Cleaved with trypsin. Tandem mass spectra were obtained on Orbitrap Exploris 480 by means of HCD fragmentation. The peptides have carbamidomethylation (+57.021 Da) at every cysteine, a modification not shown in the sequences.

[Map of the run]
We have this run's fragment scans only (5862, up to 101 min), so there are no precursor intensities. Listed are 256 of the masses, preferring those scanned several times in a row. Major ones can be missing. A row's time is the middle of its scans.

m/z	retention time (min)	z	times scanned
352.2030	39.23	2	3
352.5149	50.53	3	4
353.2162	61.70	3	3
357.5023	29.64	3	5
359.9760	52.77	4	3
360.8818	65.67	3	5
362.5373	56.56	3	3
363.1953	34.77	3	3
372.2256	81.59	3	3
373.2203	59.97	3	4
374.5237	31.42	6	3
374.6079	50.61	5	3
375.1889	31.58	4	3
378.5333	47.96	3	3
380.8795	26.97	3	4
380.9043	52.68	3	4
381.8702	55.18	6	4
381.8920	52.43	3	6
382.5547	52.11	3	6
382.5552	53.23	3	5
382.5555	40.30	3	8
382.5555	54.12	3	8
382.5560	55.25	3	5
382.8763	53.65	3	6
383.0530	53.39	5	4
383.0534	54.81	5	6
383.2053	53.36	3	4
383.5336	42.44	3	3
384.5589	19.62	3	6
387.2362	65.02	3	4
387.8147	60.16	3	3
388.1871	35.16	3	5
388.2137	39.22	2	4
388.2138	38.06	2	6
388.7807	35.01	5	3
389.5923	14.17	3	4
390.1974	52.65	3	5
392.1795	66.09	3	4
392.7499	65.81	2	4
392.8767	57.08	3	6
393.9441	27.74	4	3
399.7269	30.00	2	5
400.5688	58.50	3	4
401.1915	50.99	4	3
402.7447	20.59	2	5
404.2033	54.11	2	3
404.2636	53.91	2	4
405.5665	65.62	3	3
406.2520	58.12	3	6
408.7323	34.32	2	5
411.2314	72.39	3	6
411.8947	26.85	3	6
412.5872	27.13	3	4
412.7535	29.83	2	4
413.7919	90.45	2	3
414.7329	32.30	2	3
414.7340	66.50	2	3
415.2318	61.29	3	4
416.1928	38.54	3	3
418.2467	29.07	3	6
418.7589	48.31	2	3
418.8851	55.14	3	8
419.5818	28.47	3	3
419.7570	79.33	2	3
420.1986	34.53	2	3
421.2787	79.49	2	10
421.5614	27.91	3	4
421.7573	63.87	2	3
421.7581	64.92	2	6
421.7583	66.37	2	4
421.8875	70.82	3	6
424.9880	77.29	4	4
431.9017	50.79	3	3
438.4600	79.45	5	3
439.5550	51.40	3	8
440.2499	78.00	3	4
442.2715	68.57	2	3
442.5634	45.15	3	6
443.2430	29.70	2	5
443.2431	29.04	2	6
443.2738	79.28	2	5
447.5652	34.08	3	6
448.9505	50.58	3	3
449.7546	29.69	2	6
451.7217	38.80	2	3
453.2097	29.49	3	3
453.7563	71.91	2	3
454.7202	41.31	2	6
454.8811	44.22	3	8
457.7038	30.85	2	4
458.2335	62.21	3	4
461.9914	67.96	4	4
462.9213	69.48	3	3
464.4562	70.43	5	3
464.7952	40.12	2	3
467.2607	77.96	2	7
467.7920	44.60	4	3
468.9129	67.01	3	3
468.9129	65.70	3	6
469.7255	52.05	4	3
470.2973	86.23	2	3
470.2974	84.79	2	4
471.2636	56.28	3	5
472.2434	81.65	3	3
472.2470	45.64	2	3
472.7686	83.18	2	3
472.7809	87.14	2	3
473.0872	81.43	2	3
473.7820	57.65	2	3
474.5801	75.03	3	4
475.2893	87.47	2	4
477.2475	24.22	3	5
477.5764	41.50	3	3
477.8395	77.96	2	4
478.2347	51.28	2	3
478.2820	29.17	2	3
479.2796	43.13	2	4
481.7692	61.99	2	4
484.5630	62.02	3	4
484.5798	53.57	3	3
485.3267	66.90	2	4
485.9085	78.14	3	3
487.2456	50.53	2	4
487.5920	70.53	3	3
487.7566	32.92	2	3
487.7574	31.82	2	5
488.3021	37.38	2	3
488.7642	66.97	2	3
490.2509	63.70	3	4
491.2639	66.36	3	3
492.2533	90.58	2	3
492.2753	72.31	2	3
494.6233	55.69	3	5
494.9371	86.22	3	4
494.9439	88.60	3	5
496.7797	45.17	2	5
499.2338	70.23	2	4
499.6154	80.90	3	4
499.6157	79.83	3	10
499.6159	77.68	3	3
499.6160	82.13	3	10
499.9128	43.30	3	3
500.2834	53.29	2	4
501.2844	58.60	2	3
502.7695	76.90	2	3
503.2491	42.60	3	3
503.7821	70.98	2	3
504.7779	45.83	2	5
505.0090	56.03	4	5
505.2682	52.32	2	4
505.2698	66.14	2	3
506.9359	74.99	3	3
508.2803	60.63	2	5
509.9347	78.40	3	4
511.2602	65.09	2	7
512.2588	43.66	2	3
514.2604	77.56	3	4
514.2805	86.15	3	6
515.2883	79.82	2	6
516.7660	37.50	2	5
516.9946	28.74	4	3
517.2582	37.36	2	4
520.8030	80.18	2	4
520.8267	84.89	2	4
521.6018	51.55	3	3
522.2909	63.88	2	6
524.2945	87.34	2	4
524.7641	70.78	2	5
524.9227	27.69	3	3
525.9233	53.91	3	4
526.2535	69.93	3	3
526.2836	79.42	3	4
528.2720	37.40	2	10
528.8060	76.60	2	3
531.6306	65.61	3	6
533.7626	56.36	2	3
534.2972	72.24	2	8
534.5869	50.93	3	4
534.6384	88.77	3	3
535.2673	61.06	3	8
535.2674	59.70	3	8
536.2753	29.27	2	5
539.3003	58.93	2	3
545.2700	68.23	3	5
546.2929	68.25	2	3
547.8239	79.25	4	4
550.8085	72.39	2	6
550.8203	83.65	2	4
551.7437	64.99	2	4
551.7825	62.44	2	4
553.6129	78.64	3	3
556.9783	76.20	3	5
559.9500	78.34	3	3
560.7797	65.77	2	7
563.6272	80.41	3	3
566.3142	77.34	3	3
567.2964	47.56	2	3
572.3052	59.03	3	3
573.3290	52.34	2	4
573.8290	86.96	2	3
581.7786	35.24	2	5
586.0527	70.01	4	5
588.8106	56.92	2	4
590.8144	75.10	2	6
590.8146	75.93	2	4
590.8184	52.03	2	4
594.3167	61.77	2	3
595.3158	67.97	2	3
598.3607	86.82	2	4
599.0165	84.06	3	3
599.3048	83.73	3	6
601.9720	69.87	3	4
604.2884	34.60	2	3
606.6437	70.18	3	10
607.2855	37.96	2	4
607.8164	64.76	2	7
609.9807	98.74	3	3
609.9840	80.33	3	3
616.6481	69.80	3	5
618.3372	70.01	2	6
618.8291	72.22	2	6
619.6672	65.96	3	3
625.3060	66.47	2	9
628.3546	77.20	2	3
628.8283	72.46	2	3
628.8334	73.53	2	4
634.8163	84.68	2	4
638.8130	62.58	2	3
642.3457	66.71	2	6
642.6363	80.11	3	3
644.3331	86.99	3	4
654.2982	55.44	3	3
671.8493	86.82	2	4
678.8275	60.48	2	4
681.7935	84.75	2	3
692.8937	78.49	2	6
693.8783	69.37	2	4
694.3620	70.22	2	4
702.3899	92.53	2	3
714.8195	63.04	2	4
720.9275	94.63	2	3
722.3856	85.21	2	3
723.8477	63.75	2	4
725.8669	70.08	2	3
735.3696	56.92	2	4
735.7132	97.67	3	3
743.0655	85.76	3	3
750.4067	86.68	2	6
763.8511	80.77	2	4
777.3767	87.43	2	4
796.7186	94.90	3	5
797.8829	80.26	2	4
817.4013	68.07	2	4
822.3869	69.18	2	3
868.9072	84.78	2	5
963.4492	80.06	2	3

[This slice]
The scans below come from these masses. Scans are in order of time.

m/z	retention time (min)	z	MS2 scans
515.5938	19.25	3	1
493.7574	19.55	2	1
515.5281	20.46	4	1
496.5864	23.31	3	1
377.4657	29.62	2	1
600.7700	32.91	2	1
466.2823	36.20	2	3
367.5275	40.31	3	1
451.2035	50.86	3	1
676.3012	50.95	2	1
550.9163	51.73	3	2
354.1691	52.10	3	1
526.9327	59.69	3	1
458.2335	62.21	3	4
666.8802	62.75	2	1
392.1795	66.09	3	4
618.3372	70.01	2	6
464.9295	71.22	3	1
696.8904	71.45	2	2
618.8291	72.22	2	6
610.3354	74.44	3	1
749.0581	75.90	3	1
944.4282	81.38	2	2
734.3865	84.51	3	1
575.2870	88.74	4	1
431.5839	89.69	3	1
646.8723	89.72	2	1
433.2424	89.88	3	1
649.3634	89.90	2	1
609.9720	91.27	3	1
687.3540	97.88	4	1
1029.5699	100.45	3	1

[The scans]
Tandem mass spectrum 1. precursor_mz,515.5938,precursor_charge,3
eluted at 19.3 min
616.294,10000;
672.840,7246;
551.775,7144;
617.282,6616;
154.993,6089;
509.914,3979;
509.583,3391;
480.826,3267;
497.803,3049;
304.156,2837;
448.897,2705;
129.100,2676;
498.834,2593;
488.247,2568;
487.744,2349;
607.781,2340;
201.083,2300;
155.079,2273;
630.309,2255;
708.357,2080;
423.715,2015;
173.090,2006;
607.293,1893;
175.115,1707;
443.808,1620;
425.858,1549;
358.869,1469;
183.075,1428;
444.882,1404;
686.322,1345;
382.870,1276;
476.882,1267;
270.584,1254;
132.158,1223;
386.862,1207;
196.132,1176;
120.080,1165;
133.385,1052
Interpretation: EALEQQRKEEER
Confidence: high, 90%
Matched peaks:
175.115 y1
304.156 y2
423.715 y6 2+
487.744 y7 2+
551.775 y8 2+
616.294 y9 2+
672.840 y10 2+
708.357 y11 2+
201.083 b2
607.293 y9-H2O 2+
607.781 y9-NH3 2+
183.075 b2-H2O
173.090 a2
509.583 p-H2O 3+
509.914 p-NH3 3+
488.247 y7 2+ isotope

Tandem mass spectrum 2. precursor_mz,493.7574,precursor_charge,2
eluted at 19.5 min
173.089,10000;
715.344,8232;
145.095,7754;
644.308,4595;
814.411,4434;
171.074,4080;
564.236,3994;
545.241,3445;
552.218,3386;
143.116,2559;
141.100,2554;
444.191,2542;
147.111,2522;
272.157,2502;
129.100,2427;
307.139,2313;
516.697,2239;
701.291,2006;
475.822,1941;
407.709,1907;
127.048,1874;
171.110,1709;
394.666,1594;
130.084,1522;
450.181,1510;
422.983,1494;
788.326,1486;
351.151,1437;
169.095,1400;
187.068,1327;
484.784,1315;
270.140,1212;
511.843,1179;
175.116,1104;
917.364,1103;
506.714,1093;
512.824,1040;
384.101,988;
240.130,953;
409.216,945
Interpretation: TAVAVTHCK
Confidence: very high, 99%
Matched peaks:
147.111 y1
307.139 y2
444.191 y3
545.241 y4
644.308 y5
715.344 y6
814.411 y7
407.709 y7 2+
173.089 b2
272.157 b3
129.100 y1-H2O
130.084 y1-NH3
145.095 a2
143.116 internal AV-CO
171.110 internal AV
409.216 internal AVTH

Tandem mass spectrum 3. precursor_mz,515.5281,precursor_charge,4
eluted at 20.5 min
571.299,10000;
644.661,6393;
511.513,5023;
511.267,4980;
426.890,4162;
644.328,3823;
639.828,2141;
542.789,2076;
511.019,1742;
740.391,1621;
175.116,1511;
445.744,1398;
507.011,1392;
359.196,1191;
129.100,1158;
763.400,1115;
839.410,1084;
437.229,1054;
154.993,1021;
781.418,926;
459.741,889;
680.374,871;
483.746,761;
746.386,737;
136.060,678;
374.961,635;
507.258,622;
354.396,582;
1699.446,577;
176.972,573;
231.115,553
Interpretation: KPRPSGGTHGSTRPANVPSR
Confidence: high, 90%
Matched peaks:
175.116 y1
359.196 y3
740.391 y7
542.789 y10 2+
571.299 y11 2+
639.828 y12 2+
426.890 y12 3+
839.410 y17 2+
644.328 y19 3+
680.374 b7
781.418 b8
459.741 b9 2+
763.400 b8-H2O
511.019 p-H2O 4+
511.267 p-NH3 4+
511.513 p-NH3 4+ isotope
644.661 y19 3+ isotope

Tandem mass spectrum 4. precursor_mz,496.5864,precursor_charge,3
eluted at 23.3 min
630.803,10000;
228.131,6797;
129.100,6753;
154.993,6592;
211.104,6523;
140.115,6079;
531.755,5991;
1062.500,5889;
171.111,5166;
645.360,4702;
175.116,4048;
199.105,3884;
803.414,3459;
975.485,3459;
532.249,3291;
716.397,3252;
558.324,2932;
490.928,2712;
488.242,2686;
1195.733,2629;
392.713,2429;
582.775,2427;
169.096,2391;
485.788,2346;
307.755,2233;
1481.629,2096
Interpretation: VQPTSGDSASSAKPR
Confidence: high, 90%
Matched peaks:
175.116 y1
558.324 y5
645.360 y6
716.397 y7
803.414 y8
975.485 y10
488.242 y10 2+
1062.500 y11
531.755 y11 2+
630.803 y13 2+
228.131 b2
211.104 b2-NH3
171.111 internal PT-CO
199.105 internal PT

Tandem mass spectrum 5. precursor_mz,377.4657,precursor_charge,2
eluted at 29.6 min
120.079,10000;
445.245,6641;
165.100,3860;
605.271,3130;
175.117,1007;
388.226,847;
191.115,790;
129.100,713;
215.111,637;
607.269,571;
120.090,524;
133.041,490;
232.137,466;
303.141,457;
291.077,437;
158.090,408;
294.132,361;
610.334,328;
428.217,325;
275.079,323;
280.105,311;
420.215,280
Interpretation: unknown

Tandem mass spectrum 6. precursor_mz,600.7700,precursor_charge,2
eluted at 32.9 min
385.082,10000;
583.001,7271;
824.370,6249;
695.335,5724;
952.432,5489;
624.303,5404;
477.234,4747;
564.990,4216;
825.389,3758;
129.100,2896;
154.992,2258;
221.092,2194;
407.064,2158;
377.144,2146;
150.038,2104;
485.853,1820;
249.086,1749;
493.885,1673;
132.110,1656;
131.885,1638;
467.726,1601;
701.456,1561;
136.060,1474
Interpretation: M[Oxidation]TQEAFSNTR
Confidence: very high, 99%
Matched peaks:
477.234 y4
624.303 y5
695.335 y6
824.370 y7
952.432 y8
249.086 b2
377.144 b3
221.092 a2

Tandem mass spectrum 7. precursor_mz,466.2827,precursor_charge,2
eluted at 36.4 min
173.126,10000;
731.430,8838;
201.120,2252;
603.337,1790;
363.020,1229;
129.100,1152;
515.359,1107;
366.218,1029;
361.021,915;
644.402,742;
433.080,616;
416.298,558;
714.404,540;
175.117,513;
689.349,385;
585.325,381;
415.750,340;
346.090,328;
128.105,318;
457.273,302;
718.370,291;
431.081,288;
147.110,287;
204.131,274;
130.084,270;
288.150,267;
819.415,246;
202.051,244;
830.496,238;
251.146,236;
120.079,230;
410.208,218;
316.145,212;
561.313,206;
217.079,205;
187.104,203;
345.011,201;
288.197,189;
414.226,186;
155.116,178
Interpretation: TVSEVLRK
Confidence: very high, 99%
Matched peaks:
147.110 y1
515.359 y4
644.402 y5
731.430 y6
366.218 y6 2+
830.496 y7
415.750 y7 2+
201.120 b2
288.150 b3
129.100 y1-H2O
130.084 y1-NH3
714.404 y6-NH3
173.126 a2
457.273 p-H2O 2+
187.104 internal VS
217.079 internal SE
316.145 internal VSE

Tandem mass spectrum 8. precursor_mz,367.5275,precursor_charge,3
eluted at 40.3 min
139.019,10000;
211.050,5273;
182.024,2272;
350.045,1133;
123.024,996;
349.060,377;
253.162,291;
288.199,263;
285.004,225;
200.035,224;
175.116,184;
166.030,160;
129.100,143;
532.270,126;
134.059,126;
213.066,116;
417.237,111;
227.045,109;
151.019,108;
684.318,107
Interpretation: LRPSDDELR
Confidence: high, 90%
Matched peaks:
175.116 y1
288.199 y2
532.270 y4
684.318 b6
253.162 b2-NH3

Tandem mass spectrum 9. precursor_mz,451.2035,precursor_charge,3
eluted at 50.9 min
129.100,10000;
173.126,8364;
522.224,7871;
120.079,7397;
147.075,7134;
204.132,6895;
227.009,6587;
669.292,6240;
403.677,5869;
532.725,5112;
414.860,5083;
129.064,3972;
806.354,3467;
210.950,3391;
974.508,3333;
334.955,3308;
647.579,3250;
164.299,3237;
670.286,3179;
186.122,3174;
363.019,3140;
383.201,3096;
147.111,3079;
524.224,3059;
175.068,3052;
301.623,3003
Interpretation: SSLEEHFASCGK
Confidence: very high, 99%
Matched peaks:
147.111 y1
204.132 y2
522.224 y5
669.292 y6
806.354 y7
403.677 y7 2+
532.725 y9 2+
175.068 b2
129.100 y1-H2O
186.122 y2-H2O
147.075 a2
120.079 imm(F)

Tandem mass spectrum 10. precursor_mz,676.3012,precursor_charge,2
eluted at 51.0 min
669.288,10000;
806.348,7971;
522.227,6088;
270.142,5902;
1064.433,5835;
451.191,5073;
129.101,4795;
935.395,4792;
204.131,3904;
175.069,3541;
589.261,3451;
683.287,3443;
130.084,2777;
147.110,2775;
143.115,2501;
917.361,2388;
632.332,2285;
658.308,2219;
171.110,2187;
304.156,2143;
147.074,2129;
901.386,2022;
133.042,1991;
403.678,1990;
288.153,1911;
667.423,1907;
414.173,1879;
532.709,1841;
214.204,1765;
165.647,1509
The same neutral mass as scan 9, at another charge and at about the same time. Shared peaks include scan 9's b2, y1, y2, y5, y6, y7 and y7 2+.
Interpretation: SSLEEHFASCGK
Confidence: very high, 99%
Matched peaks:
147.110 y1
204.131 y2
451.191 y4
522.227 y5
669.288 y6
806.348 y7
403.678 y7 2+
935.395 y8
1064.433 y9
589.261 y10 2+
175.069 b2
288.153 b3
683.287 b6
901.386 b8
129.101 y1-H2O
130.084 y1-NH3
270.142 b3-H2O
147.074 a2
414.173 internal EHF
133.042 imm(C(cam))

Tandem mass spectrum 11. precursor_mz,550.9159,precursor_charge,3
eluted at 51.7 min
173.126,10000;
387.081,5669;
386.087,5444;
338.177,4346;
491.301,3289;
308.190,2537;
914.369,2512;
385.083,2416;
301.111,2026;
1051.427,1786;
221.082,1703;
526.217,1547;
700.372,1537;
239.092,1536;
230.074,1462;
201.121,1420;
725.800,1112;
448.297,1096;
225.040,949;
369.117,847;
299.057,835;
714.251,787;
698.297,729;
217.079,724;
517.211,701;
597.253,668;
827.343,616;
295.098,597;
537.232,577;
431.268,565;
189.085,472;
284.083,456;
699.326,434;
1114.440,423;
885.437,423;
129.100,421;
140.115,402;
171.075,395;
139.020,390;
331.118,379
Interpretation: SLNDAVHSETSGDYR
Confidence: very high, 99%
Matched peaks:
338.177 y2
597.253 y5
698.297 y6
827.343 y7
914.369 y8
1051.427 y9
526.217 y9 2+
725.800 y13 2+
201.121 b2
517.211 y9-H2O 2+
173.126 a2
301.111 internal NDA

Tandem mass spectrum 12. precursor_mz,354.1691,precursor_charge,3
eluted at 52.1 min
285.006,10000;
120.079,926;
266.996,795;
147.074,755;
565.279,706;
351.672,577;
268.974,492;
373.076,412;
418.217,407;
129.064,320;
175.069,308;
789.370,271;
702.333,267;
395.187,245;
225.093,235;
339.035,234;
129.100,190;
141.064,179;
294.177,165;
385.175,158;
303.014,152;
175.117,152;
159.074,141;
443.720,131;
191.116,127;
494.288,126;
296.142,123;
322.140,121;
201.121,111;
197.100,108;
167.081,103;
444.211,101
Interpretation: SSPSHFGWR
Confidence: high, 95%
Matched peaks:
175.117 y1
418.217 y3
565.279 y4
702.333 y5
351.672 y5 2+
789.370 y6
395.187 y6 2+
443.720 y7 2+
296.142 y7 3+
175.069 b2
322.140 b6 2+
147.074 a2
120.079 imm(F)

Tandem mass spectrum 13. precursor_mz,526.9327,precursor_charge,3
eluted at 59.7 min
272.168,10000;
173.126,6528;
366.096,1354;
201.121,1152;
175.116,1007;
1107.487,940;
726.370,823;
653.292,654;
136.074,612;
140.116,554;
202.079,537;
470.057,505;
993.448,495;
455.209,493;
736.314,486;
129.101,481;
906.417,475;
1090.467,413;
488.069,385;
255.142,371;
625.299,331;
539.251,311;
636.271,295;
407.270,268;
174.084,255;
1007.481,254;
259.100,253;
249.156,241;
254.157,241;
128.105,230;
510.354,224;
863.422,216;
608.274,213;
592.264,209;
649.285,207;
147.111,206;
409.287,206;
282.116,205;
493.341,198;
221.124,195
Interpretation: SINSGISGHPIEDPR
Confidence: high, 90%
Matched peaks:
175.116 y1
272.168 y2
726.370 y6
863.422 y7
1007.481 y9
201.121 b2
254.157 y2-H2O
255.142 y2-NH3
173.126 a2
174.084 internal NS-CO
202.079 internal NS
259.100 internal NSG
282.116 internal SGH
455.209 internal PIED

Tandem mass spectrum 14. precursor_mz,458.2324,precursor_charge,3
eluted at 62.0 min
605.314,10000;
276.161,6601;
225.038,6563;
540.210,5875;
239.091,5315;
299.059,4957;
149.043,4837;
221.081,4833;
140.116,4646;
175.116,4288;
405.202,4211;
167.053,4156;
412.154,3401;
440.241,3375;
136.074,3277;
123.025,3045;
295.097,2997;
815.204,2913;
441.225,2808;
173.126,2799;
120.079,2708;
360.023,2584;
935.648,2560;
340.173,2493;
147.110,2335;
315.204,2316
Interpretation: none found

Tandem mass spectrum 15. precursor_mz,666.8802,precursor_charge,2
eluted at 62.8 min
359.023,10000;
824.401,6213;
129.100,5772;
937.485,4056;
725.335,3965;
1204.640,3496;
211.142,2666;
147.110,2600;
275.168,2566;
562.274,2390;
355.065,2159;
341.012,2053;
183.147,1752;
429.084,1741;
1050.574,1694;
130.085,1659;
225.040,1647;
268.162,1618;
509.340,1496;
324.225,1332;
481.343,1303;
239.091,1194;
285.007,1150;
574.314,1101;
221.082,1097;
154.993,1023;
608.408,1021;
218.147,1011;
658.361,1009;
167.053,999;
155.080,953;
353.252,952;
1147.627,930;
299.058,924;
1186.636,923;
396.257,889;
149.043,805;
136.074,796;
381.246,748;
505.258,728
Interpretation: KGPLIVYGTEGAK
Confidence: very high, 99%
Matched peaks:
147.110 y1
218.147 y2
275.168 y3
505.258 y5
562.274 y6
725.335 y7
824.401 y8
937.485 y9
1050.574 y10
1147.627 y11
574.314 y11 2+
1204.640 y12
396.257 b4
509.340 b5
608.408 b6
1186.636 b12
129.100 y1-H2O
130.085 y1-NH3
481.343 a5
658.361 p-NH3 2+
155.080 internal GP
183.147 internal PL-CO
211.142 internal PL
268.162 internal GPL
324.225 internal PLI
381.246 internal GPLI
136.074 imm(Y)

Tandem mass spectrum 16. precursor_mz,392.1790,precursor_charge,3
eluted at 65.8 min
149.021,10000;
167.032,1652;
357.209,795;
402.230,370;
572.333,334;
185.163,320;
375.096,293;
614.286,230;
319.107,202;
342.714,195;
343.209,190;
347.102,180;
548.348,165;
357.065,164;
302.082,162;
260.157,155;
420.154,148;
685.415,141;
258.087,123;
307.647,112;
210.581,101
Interpretation: none found

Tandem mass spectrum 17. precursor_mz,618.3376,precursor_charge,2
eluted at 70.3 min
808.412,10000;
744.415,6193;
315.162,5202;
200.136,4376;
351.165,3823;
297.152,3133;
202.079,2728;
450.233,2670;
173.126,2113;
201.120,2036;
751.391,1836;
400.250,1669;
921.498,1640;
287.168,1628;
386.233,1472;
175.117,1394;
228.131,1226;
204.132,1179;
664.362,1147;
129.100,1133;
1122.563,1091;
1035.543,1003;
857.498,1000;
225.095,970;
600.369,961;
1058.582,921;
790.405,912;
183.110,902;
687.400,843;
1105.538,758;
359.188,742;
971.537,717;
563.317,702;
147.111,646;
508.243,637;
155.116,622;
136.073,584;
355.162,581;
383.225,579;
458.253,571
Interpretation: no reliable match

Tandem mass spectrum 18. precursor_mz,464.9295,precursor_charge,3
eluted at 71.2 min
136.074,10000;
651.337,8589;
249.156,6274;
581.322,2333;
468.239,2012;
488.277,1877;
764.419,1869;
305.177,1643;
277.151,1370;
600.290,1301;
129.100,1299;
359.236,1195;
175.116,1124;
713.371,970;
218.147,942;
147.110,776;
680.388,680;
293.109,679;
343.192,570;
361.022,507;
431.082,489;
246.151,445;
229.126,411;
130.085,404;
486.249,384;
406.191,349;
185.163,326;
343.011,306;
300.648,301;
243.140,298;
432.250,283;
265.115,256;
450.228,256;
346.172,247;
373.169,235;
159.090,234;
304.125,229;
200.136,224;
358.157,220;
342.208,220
Interpretation: LNKEDIVLYSAK
Confidence: low, 50%
Other possibilities: LNKEDLVLYSAK (low, 50%)
The I/L forms fit the peaks equally well.
Matched peaks, taking the likeliest candidate:
147.110 y1
218.147 y2
305.177 y3
468.239 y4
581.322 y5
680.388 y6
600.290 b5
300.648 b5 2+
713.371 b6
129.100 y1-H2O
130.085 y1-NH3
450.228 y4-H2O
200.136 a2
243.140 internal NK
249.156 internal LY-CO
277.151 internal LY
358.157 internal EDI
373.169 internal KED
486.249 internal KEDI
136.074 imm(Y)

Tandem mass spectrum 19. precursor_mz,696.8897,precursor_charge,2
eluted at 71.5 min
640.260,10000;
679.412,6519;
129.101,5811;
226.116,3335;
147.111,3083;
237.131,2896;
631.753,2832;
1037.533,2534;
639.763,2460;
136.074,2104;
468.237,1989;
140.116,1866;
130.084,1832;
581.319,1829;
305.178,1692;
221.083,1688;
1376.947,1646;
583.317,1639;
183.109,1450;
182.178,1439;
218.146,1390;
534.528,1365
Interpretation: LNKEDIVLYSAK
Confidence: low, 50%
Other possibilities: LNKEDLVLYSAK (low, 50%)
The I/L forms fit the peaks equally well.
Matched peaks, taking the likeliest candidate:
147.111 y1
218.146 y2
305.178 y3
468.237 y4
581.319 y5
1037.533 y9
583.317 y10 2+
129.101 y1-H2O
130.084 y1-NH3
136.074 imm(Y)

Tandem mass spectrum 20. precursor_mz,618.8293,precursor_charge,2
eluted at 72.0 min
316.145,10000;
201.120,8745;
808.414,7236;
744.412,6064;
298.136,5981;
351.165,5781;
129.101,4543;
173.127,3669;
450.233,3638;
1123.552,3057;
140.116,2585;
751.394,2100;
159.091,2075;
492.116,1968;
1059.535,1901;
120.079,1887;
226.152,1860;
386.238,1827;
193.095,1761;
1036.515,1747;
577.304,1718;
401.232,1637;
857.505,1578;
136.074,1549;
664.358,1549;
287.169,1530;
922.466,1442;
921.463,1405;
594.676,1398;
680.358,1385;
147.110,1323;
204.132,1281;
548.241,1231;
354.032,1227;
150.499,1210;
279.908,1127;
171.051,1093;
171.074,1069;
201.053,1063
Interpretation: ISDIGSTIVM[Oxidation]GK
Confidence: very high, 99%
Matched peaks:
147.110 y1
204.132 y2
351.165 y3
450.233 y4
664.358 y6
751.394 y7
808.414 y8
1036.515 y10
1123.552 y11
201.120 b2
316.145 b3
129.101 y1-H2O
287.169 y3-CH4SO
386.238 y4-CH4SO
744.412 y8-CH4SO
298.136 b3-H2O
173.127 a2
401.232 internal STIV

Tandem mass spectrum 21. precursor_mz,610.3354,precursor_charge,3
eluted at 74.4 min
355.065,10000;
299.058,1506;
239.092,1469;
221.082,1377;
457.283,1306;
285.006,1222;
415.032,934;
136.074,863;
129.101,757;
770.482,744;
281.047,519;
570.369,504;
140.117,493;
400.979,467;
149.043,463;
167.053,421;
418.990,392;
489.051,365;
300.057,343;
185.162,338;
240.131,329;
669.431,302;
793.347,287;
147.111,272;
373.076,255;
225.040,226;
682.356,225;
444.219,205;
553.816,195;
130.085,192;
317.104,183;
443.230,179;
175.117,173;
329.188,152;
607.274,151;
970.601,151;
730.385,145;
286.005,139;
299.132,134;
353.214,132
Interpretation: EKLEAAGCSLTVLPGRK
Confidence: high, 90%
Matched peaks:
147.111 y1
457.283 y4
570.369 y5
669.431 y6
770.482 y7
970.601 y9
129.101 y1-H2O
130.085 y1-NH3
240.131 b2-H2O
353.214 b3-H2O

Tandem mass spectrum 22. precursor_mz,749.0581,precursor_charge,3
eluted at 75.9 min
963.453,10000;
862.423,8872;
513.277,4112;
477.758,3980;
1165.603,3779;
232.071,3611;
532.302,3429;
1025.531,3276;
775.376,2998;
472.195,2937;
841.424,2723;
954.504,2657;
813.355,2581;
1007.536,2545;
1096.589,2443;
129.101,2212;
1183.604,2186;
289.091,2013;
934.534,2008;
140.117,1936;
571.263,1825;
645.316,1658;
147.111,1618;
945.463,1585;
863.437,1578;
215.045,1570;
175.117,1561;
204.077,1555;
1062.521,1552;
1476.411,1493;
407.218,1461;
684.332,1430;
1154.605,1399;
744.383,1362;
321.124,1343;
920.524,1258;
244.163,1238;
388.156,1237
Interpretation: ACGVTRPVIAASVTSNEGSQLK
Confidence: high, 90%
Matched peaks:
147.111 y1
532.302 y5
775.376 y7
862.423 y8
963.453 y9
1062.521 y10
1007.536 y20 2+
232.071 b2
289.091 b3
388.156 b4
645.316 b6
841.424 b8
954.504 b9
477.758 b9 2+
1025.531 b10
513.277 b10 2+
1096.589 b11
1183.604 b12
129.101 y1-H2O
945.463 y9-H2O
1165.603 b12-H2O
204.077 a2

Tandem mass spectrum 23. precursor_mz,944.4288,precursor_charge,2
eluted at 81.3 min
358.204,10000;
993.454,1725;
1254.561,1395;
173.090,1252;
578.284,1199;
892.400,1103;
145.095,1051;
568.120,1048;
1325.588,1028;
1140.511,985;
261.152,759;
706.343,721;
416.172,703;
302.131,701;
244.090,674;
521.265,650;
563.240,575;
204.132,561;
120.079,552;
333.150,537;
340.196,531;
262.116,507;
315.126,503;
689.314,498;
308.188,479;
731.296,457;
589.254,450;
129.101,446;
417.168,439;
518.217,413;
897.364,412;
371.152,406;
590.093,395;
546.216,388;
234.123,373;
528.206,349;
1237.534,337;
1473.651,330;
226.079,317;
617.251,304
Interpretation: TAENFANFTGEQGYPGGK
Confidence: very high, 99%
Matched peaks:
204.132 y2
261.152 y3
358.204 y4
521.265 y5
578.284 y6
706.343 y7
892.400 y9
993.454 y10
1140.511 y11
1254.561 y12
1325.588 y13
173.090 b2
302.131 b3
416.172 b4
563.240 b5
129.101 y1-H2O
340.196 y4-H2O
689.314 y7-NH3
1237.534 y12-NH3
546.216 b5-NH3
617.251 b6-NH3
731.296 b7-NH3
145.095 a2
226.079 internal EN-H2O
234.123 internal NF-CO
244.090 internal EN
262.116 internal NF
315.126 internal AEN
333.150 internal NFA
120.079 imm(F)

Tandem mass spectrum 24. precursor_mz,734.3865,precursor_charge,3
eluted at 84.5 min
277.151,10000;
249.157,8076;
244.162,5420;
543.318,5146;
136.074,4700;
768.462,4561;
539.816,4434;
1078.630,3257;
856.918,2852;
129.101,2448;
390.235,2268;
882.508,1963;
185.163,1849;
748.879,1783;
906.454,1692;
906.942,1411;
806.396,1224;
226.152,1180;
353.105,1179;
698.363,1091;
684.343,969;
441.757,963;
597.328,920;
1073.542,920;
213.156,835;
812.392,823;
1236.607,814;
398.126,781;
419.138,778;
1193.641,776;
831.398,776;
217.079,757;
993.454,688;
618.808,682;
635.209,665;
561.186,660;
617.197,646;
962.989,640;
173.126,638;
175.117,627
Interpretation: IYIVTDTSDDPVNPKPGTLR
Confidence: very high, 99%
Matched peaks:
175.117 y1
543.318 y5
768.462 y7
882.508 y8
441.757 y8 2+
1078.630 y10
539.816 y10 2+
1193.641 y11
597.328 y11 2+
698.363 y13 2+
748.879 y14 2+
806.396 y15 2+
856.918 y16 2+
906.454 y17 2+
962.989 y18 2+
277.151 b2
390.235 b3
906.942 b17 2+
249.157 a2
185.163 internal IV-CO
213.156 internal IV
217.079 internal TD
226.152 internal PK
419.138 internal DTSD
136.074 imm(Y)

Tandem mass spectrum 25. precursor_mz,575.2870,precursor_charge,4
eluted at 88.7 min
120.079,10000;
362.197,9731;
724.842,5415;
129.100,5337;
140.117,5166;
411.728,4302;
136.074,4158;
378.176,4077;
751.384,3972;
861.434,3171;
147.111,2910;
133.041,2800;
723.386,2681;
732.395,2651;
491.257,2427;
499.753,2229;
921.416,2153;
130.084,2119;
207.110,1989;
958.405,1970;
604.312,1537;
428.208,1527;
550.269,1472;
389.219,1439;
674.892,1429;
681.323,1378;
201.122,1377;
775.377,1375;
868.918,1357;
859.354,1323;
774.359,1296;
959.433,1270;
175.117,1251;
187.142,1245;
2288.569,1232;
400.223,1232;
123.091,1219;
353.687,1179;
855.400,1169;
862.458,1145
Interpretation: RKDFGFVSFDTHEAAVICAK
Confidence: very high, 99%
Matched peaks:
147.111 y1
378.176 y3
491.257 y4
732.395 y7
861.434 y8
499.753 y9 2+
550.269 y10 2+
681.323 y12 2+
724.842 y13 2+
774.359 y14 2+
400.223 b3
604.312 b5
751.384 b6
129.100 y1-H2O
130.084 y1-NH3
201.122 y2-NH3
723.386 a6
120.079 imm(F)
133.041 imm(C(cam))

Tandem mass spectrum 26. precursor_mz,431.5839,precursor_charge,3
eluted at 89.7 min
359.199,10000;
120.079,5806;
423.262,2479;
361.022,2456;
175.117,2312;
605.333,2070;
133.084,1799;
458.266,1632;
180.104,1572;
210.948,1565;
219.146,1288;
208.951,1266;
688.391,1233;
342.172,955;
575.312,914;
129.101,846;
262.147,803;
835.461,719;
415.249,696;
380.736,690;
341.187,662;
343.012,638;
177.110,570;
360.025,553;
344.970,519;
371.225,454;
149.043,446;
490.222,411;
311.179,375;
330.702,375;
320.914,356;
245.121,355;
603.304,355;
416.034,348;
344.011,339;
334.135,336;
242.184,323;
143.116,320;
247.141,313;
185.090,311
Interpretation: LKEFGIFVPSR
Confidence: very high, 99%
Matched peaks:
175.117 y1
262.147 y2
359.199 y3
180.104 y3 2+
458.266 y4
605.333 y5
242.184 b2
371.225 b3
575.312 b5
688.391 b6
835.461 b7
245.121 y2-NH3
341.187 y3-H2O
342.172 y3-NH3
177.110 b3-H2O 2+
185.090 internal PS
219.146 internal FV-CO
247.141 internal FV
334.135 internal EFG
120.079 imm(F)

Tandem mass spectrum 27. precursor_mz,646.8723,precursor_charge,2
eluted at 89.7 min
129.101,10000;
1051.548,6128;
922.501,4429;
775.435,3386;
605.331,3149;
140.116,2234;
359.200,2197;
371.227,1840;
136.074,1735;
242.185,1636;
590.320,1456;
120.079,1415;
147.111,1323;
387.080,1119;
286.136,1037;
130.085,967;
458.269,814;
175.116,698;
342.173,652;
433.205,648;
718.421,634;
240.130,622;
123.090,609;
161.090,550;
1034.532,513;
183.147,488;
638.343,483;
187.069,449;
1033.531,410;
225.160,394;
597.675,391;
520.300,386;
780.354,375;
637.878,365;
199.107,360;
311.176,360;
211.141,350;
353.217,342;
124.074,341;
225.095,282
Same neutral mass as scan 26, at another charge and at about the same time. Shared peaks include that scan's b2, b3, y1, y3, y4 and y5.
Interpretation: LKEFGIFVPSR
Confidence: very high, 99%
Matched peaks:
175.116 y1
359.200 y3
458.269 y4
605.331 y5
718.421 y6
775.435 y7
922.501 y8
1051.548 y9
590.320 y10 2+
242.185 b2
371.227 b3
342.173 y3-NH3
1033.531 y9-H2O
1034.532 y9-NH3
225.160 b2-NH3
353.217 b3-H2O
638.343 p-NH3 2+
120.079 imm(F)

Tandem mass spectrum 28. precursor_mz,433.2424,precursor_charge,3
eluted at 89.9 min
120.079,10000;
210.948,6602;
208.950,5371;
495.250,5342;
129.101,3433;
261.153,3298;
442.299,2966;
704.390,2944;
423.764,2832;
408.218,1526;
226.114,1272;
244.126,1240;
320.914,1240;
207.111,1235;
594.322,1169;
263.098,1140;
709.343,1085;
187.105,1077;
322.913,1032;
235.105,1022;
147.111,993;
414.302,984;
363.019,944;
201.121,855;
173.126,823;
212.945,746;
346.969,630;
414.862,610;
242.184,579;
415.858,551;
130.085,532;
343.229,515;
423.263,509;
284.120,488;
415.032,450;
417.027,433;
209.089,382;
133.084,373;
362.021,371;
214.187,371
Interpretation: KLTVFDVSFNK
Confidence: very high, 99%
Matched peaks:
147.111 y1
261.153 y2
408.218 y3
495.250 y4
594.322 y5
709.343 y6
242.184 b2
343.229 b3
442.299 b4
704.390 b6
129.101 y1-H2O
130.085 y1-NH3
244.126 y2-NH3
214.187 a2
414.302 a4
173.126 internal TV-CO
187.105 internal VS
201.121 internal TV
207.111 internal SF-CO
235.105 internal SF
263.098 internal FD
120.079 imm(F)

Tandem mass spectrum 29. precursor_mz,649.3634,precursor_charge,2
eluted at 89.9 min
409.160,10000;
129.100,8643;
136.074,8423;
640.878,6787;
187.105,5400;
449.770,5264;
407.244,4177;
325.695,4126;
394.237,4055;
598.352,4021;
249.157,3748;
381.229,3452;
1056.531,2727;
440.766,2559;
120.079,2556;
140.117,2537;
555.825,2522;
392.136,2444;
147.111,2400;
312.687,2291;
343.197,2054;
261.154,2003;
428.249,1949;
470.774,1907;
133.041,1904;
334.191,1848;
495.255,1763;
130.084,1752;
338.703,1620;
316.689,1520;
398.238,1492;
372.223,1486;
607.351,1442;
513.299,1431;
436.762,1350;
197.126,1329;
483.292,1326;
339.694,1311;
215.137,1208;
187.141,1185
Same neutral mass as scan 28, in a different charge state and at about the same time. Recurring here: scan 28's y1, y2 and y4.
Interpretation: KLTVFDVSFNK
Confidence: high, 90%
Matched peaks:
147.111 y1
261.154 y2
495.255 y4
1056.531 y9
130.084 y1-NH3
120.079 imm(F)

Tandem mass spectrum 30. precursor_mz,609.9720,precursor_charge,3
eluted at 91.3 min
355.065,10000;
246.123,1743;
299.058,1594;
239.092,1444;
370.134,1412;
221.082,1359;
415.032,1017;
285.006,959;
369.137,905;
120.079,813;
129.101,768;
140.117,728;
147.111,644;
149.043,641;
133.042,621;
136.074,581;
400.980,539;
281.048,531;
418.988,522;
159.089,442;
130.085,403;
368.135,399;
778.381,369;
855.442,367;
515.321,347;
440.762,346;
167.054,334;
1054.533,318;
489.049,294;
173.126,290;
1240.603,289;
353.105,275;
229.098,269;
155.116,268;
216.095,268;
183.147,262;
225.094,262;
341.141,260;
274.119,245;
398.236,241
Interpretation: CLNTVWAQHLSEELK
Confidence: high, 90%
Matched peaks:
147.111 y1
855.442 y7
1054.533 y9
274.119 b2
129.101 y1-H2O
130.085 y1-NH3
133.042 a1
246.123 a2
159.089 imm(W)

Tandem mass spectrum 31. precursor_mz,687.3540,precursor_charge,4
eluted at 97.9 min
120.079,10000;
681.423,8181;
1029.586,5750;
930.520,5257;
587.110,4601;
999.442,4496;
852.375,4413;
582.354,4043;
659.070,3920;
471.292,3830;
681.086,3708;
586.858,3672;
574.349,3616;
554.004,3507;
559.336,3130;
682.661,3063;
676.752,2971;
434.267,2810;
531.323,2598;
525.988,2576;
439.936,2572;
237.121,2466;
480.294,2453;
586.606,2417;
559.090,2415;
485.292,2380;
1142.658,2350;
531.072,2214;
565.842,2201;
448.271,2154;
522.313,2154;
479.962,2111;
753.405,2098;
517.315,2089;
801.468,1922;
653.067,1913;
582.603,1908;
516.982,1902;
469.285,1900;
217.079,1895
Interpretation: SNDVHLADFLESEFLVEQVDAIKK
Confidence: high, 90%
Matched peaks:
574.349 y5
801.468 y7
930.520 y8
1029.586 y9
1142.658 y10
753.405 y13 2+
852.375 b8
999.442 b9
120.079 imm(F)

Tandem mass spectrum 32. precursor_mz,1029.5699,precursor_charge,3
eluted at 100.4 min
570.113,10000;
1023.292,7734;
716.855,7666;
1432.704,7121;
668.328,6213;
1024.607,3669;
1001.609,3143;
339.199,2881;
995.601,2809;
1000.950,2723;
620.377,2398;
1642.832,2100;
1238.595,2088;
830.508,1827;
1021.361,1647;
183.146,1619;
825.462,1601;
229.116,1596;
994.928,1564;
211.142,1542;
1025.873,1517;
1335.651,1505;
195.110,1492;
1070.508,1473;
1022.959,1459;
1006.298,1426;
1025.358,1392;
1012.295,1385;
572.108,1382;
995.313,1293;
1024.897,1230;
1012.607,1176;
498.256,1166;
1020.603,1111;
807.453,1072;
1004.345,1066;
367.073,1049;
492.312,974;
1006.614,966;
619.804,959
Interpretation: DLVTSPLVPLAPLQPLPPPAPVQSYAYSR
Confidence: high, 90%
Matched peaks:
1070.508 y9
1238.595 y11
619.804 y11 2+
1335.651 y12
668.328 y12 2+
1432.704 y13
716.855 y13 2+
1642.832 y15
229.116 b2
825.462 b8
807.453 b8-H2O
339.199 internal PLQ
492.312 internal PLAPL

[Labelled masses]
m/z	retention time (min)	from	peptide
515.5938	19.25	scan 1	EALEQQRKEEER
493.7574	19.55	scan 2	TAVAVTHCK
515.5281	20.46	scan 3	KPRPSGGTHGSTRPANVPSR
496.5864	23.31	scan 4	VQPTSGDSASSAKPR
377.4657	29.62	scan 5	unknown
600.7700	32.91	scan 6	M[Oxidation]TQEAFSNTR
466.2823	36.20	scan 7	TVSEVLRK
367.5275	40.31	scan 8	LRPSDDELR
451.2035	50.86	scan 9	SSLEEHFASCGK
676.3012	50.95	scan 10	SSLEEHFASCGK
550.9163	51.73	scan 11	SLNDAVHSETSGDYR
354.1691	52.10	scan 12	SSPSHFGWR
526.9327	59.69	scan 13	SINSGISGHPIEDPR
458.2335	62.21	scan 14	unknown
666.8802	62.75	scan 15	KGPLIVYGTEGAK
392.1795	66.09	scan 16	unknown
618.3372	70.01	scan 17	unknown
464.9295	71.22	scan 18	LNKEDIVLYSAK (I or L uncertain)
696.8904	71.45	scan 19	LNKEDIVLYSAK (I or L uncertain)
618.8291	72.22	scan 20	ISDIGSTIVM[Oxidation]GK
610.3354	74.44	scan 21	EKLEAAGCSLTVLPGRK
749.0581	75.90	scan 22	ACGVTRPVIAASVTSNEGSQLK
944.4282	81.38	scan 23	TAENFANFTGEQGYPGGK
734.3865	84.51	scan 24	IYIVTDTSDDPVNPKPGTLR
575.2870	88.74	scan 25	RKDFGFVSFDTHEAAVICAK
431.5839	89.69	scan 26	LKEFGIFVPSR
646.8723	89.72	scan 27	LKEFGIFVPSR
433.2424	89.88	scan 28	KLTVFDVSFNK
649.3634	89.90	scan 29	KLTVFDVSFNK
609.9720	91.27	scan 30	CLNTVWAQHLSEELK
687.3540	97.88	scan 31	SNDVHLADFLESEFLVEQVDAIKK
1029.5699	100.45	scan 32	DLVTSPLVPLAPLQPLPPPAPVQSYAYSR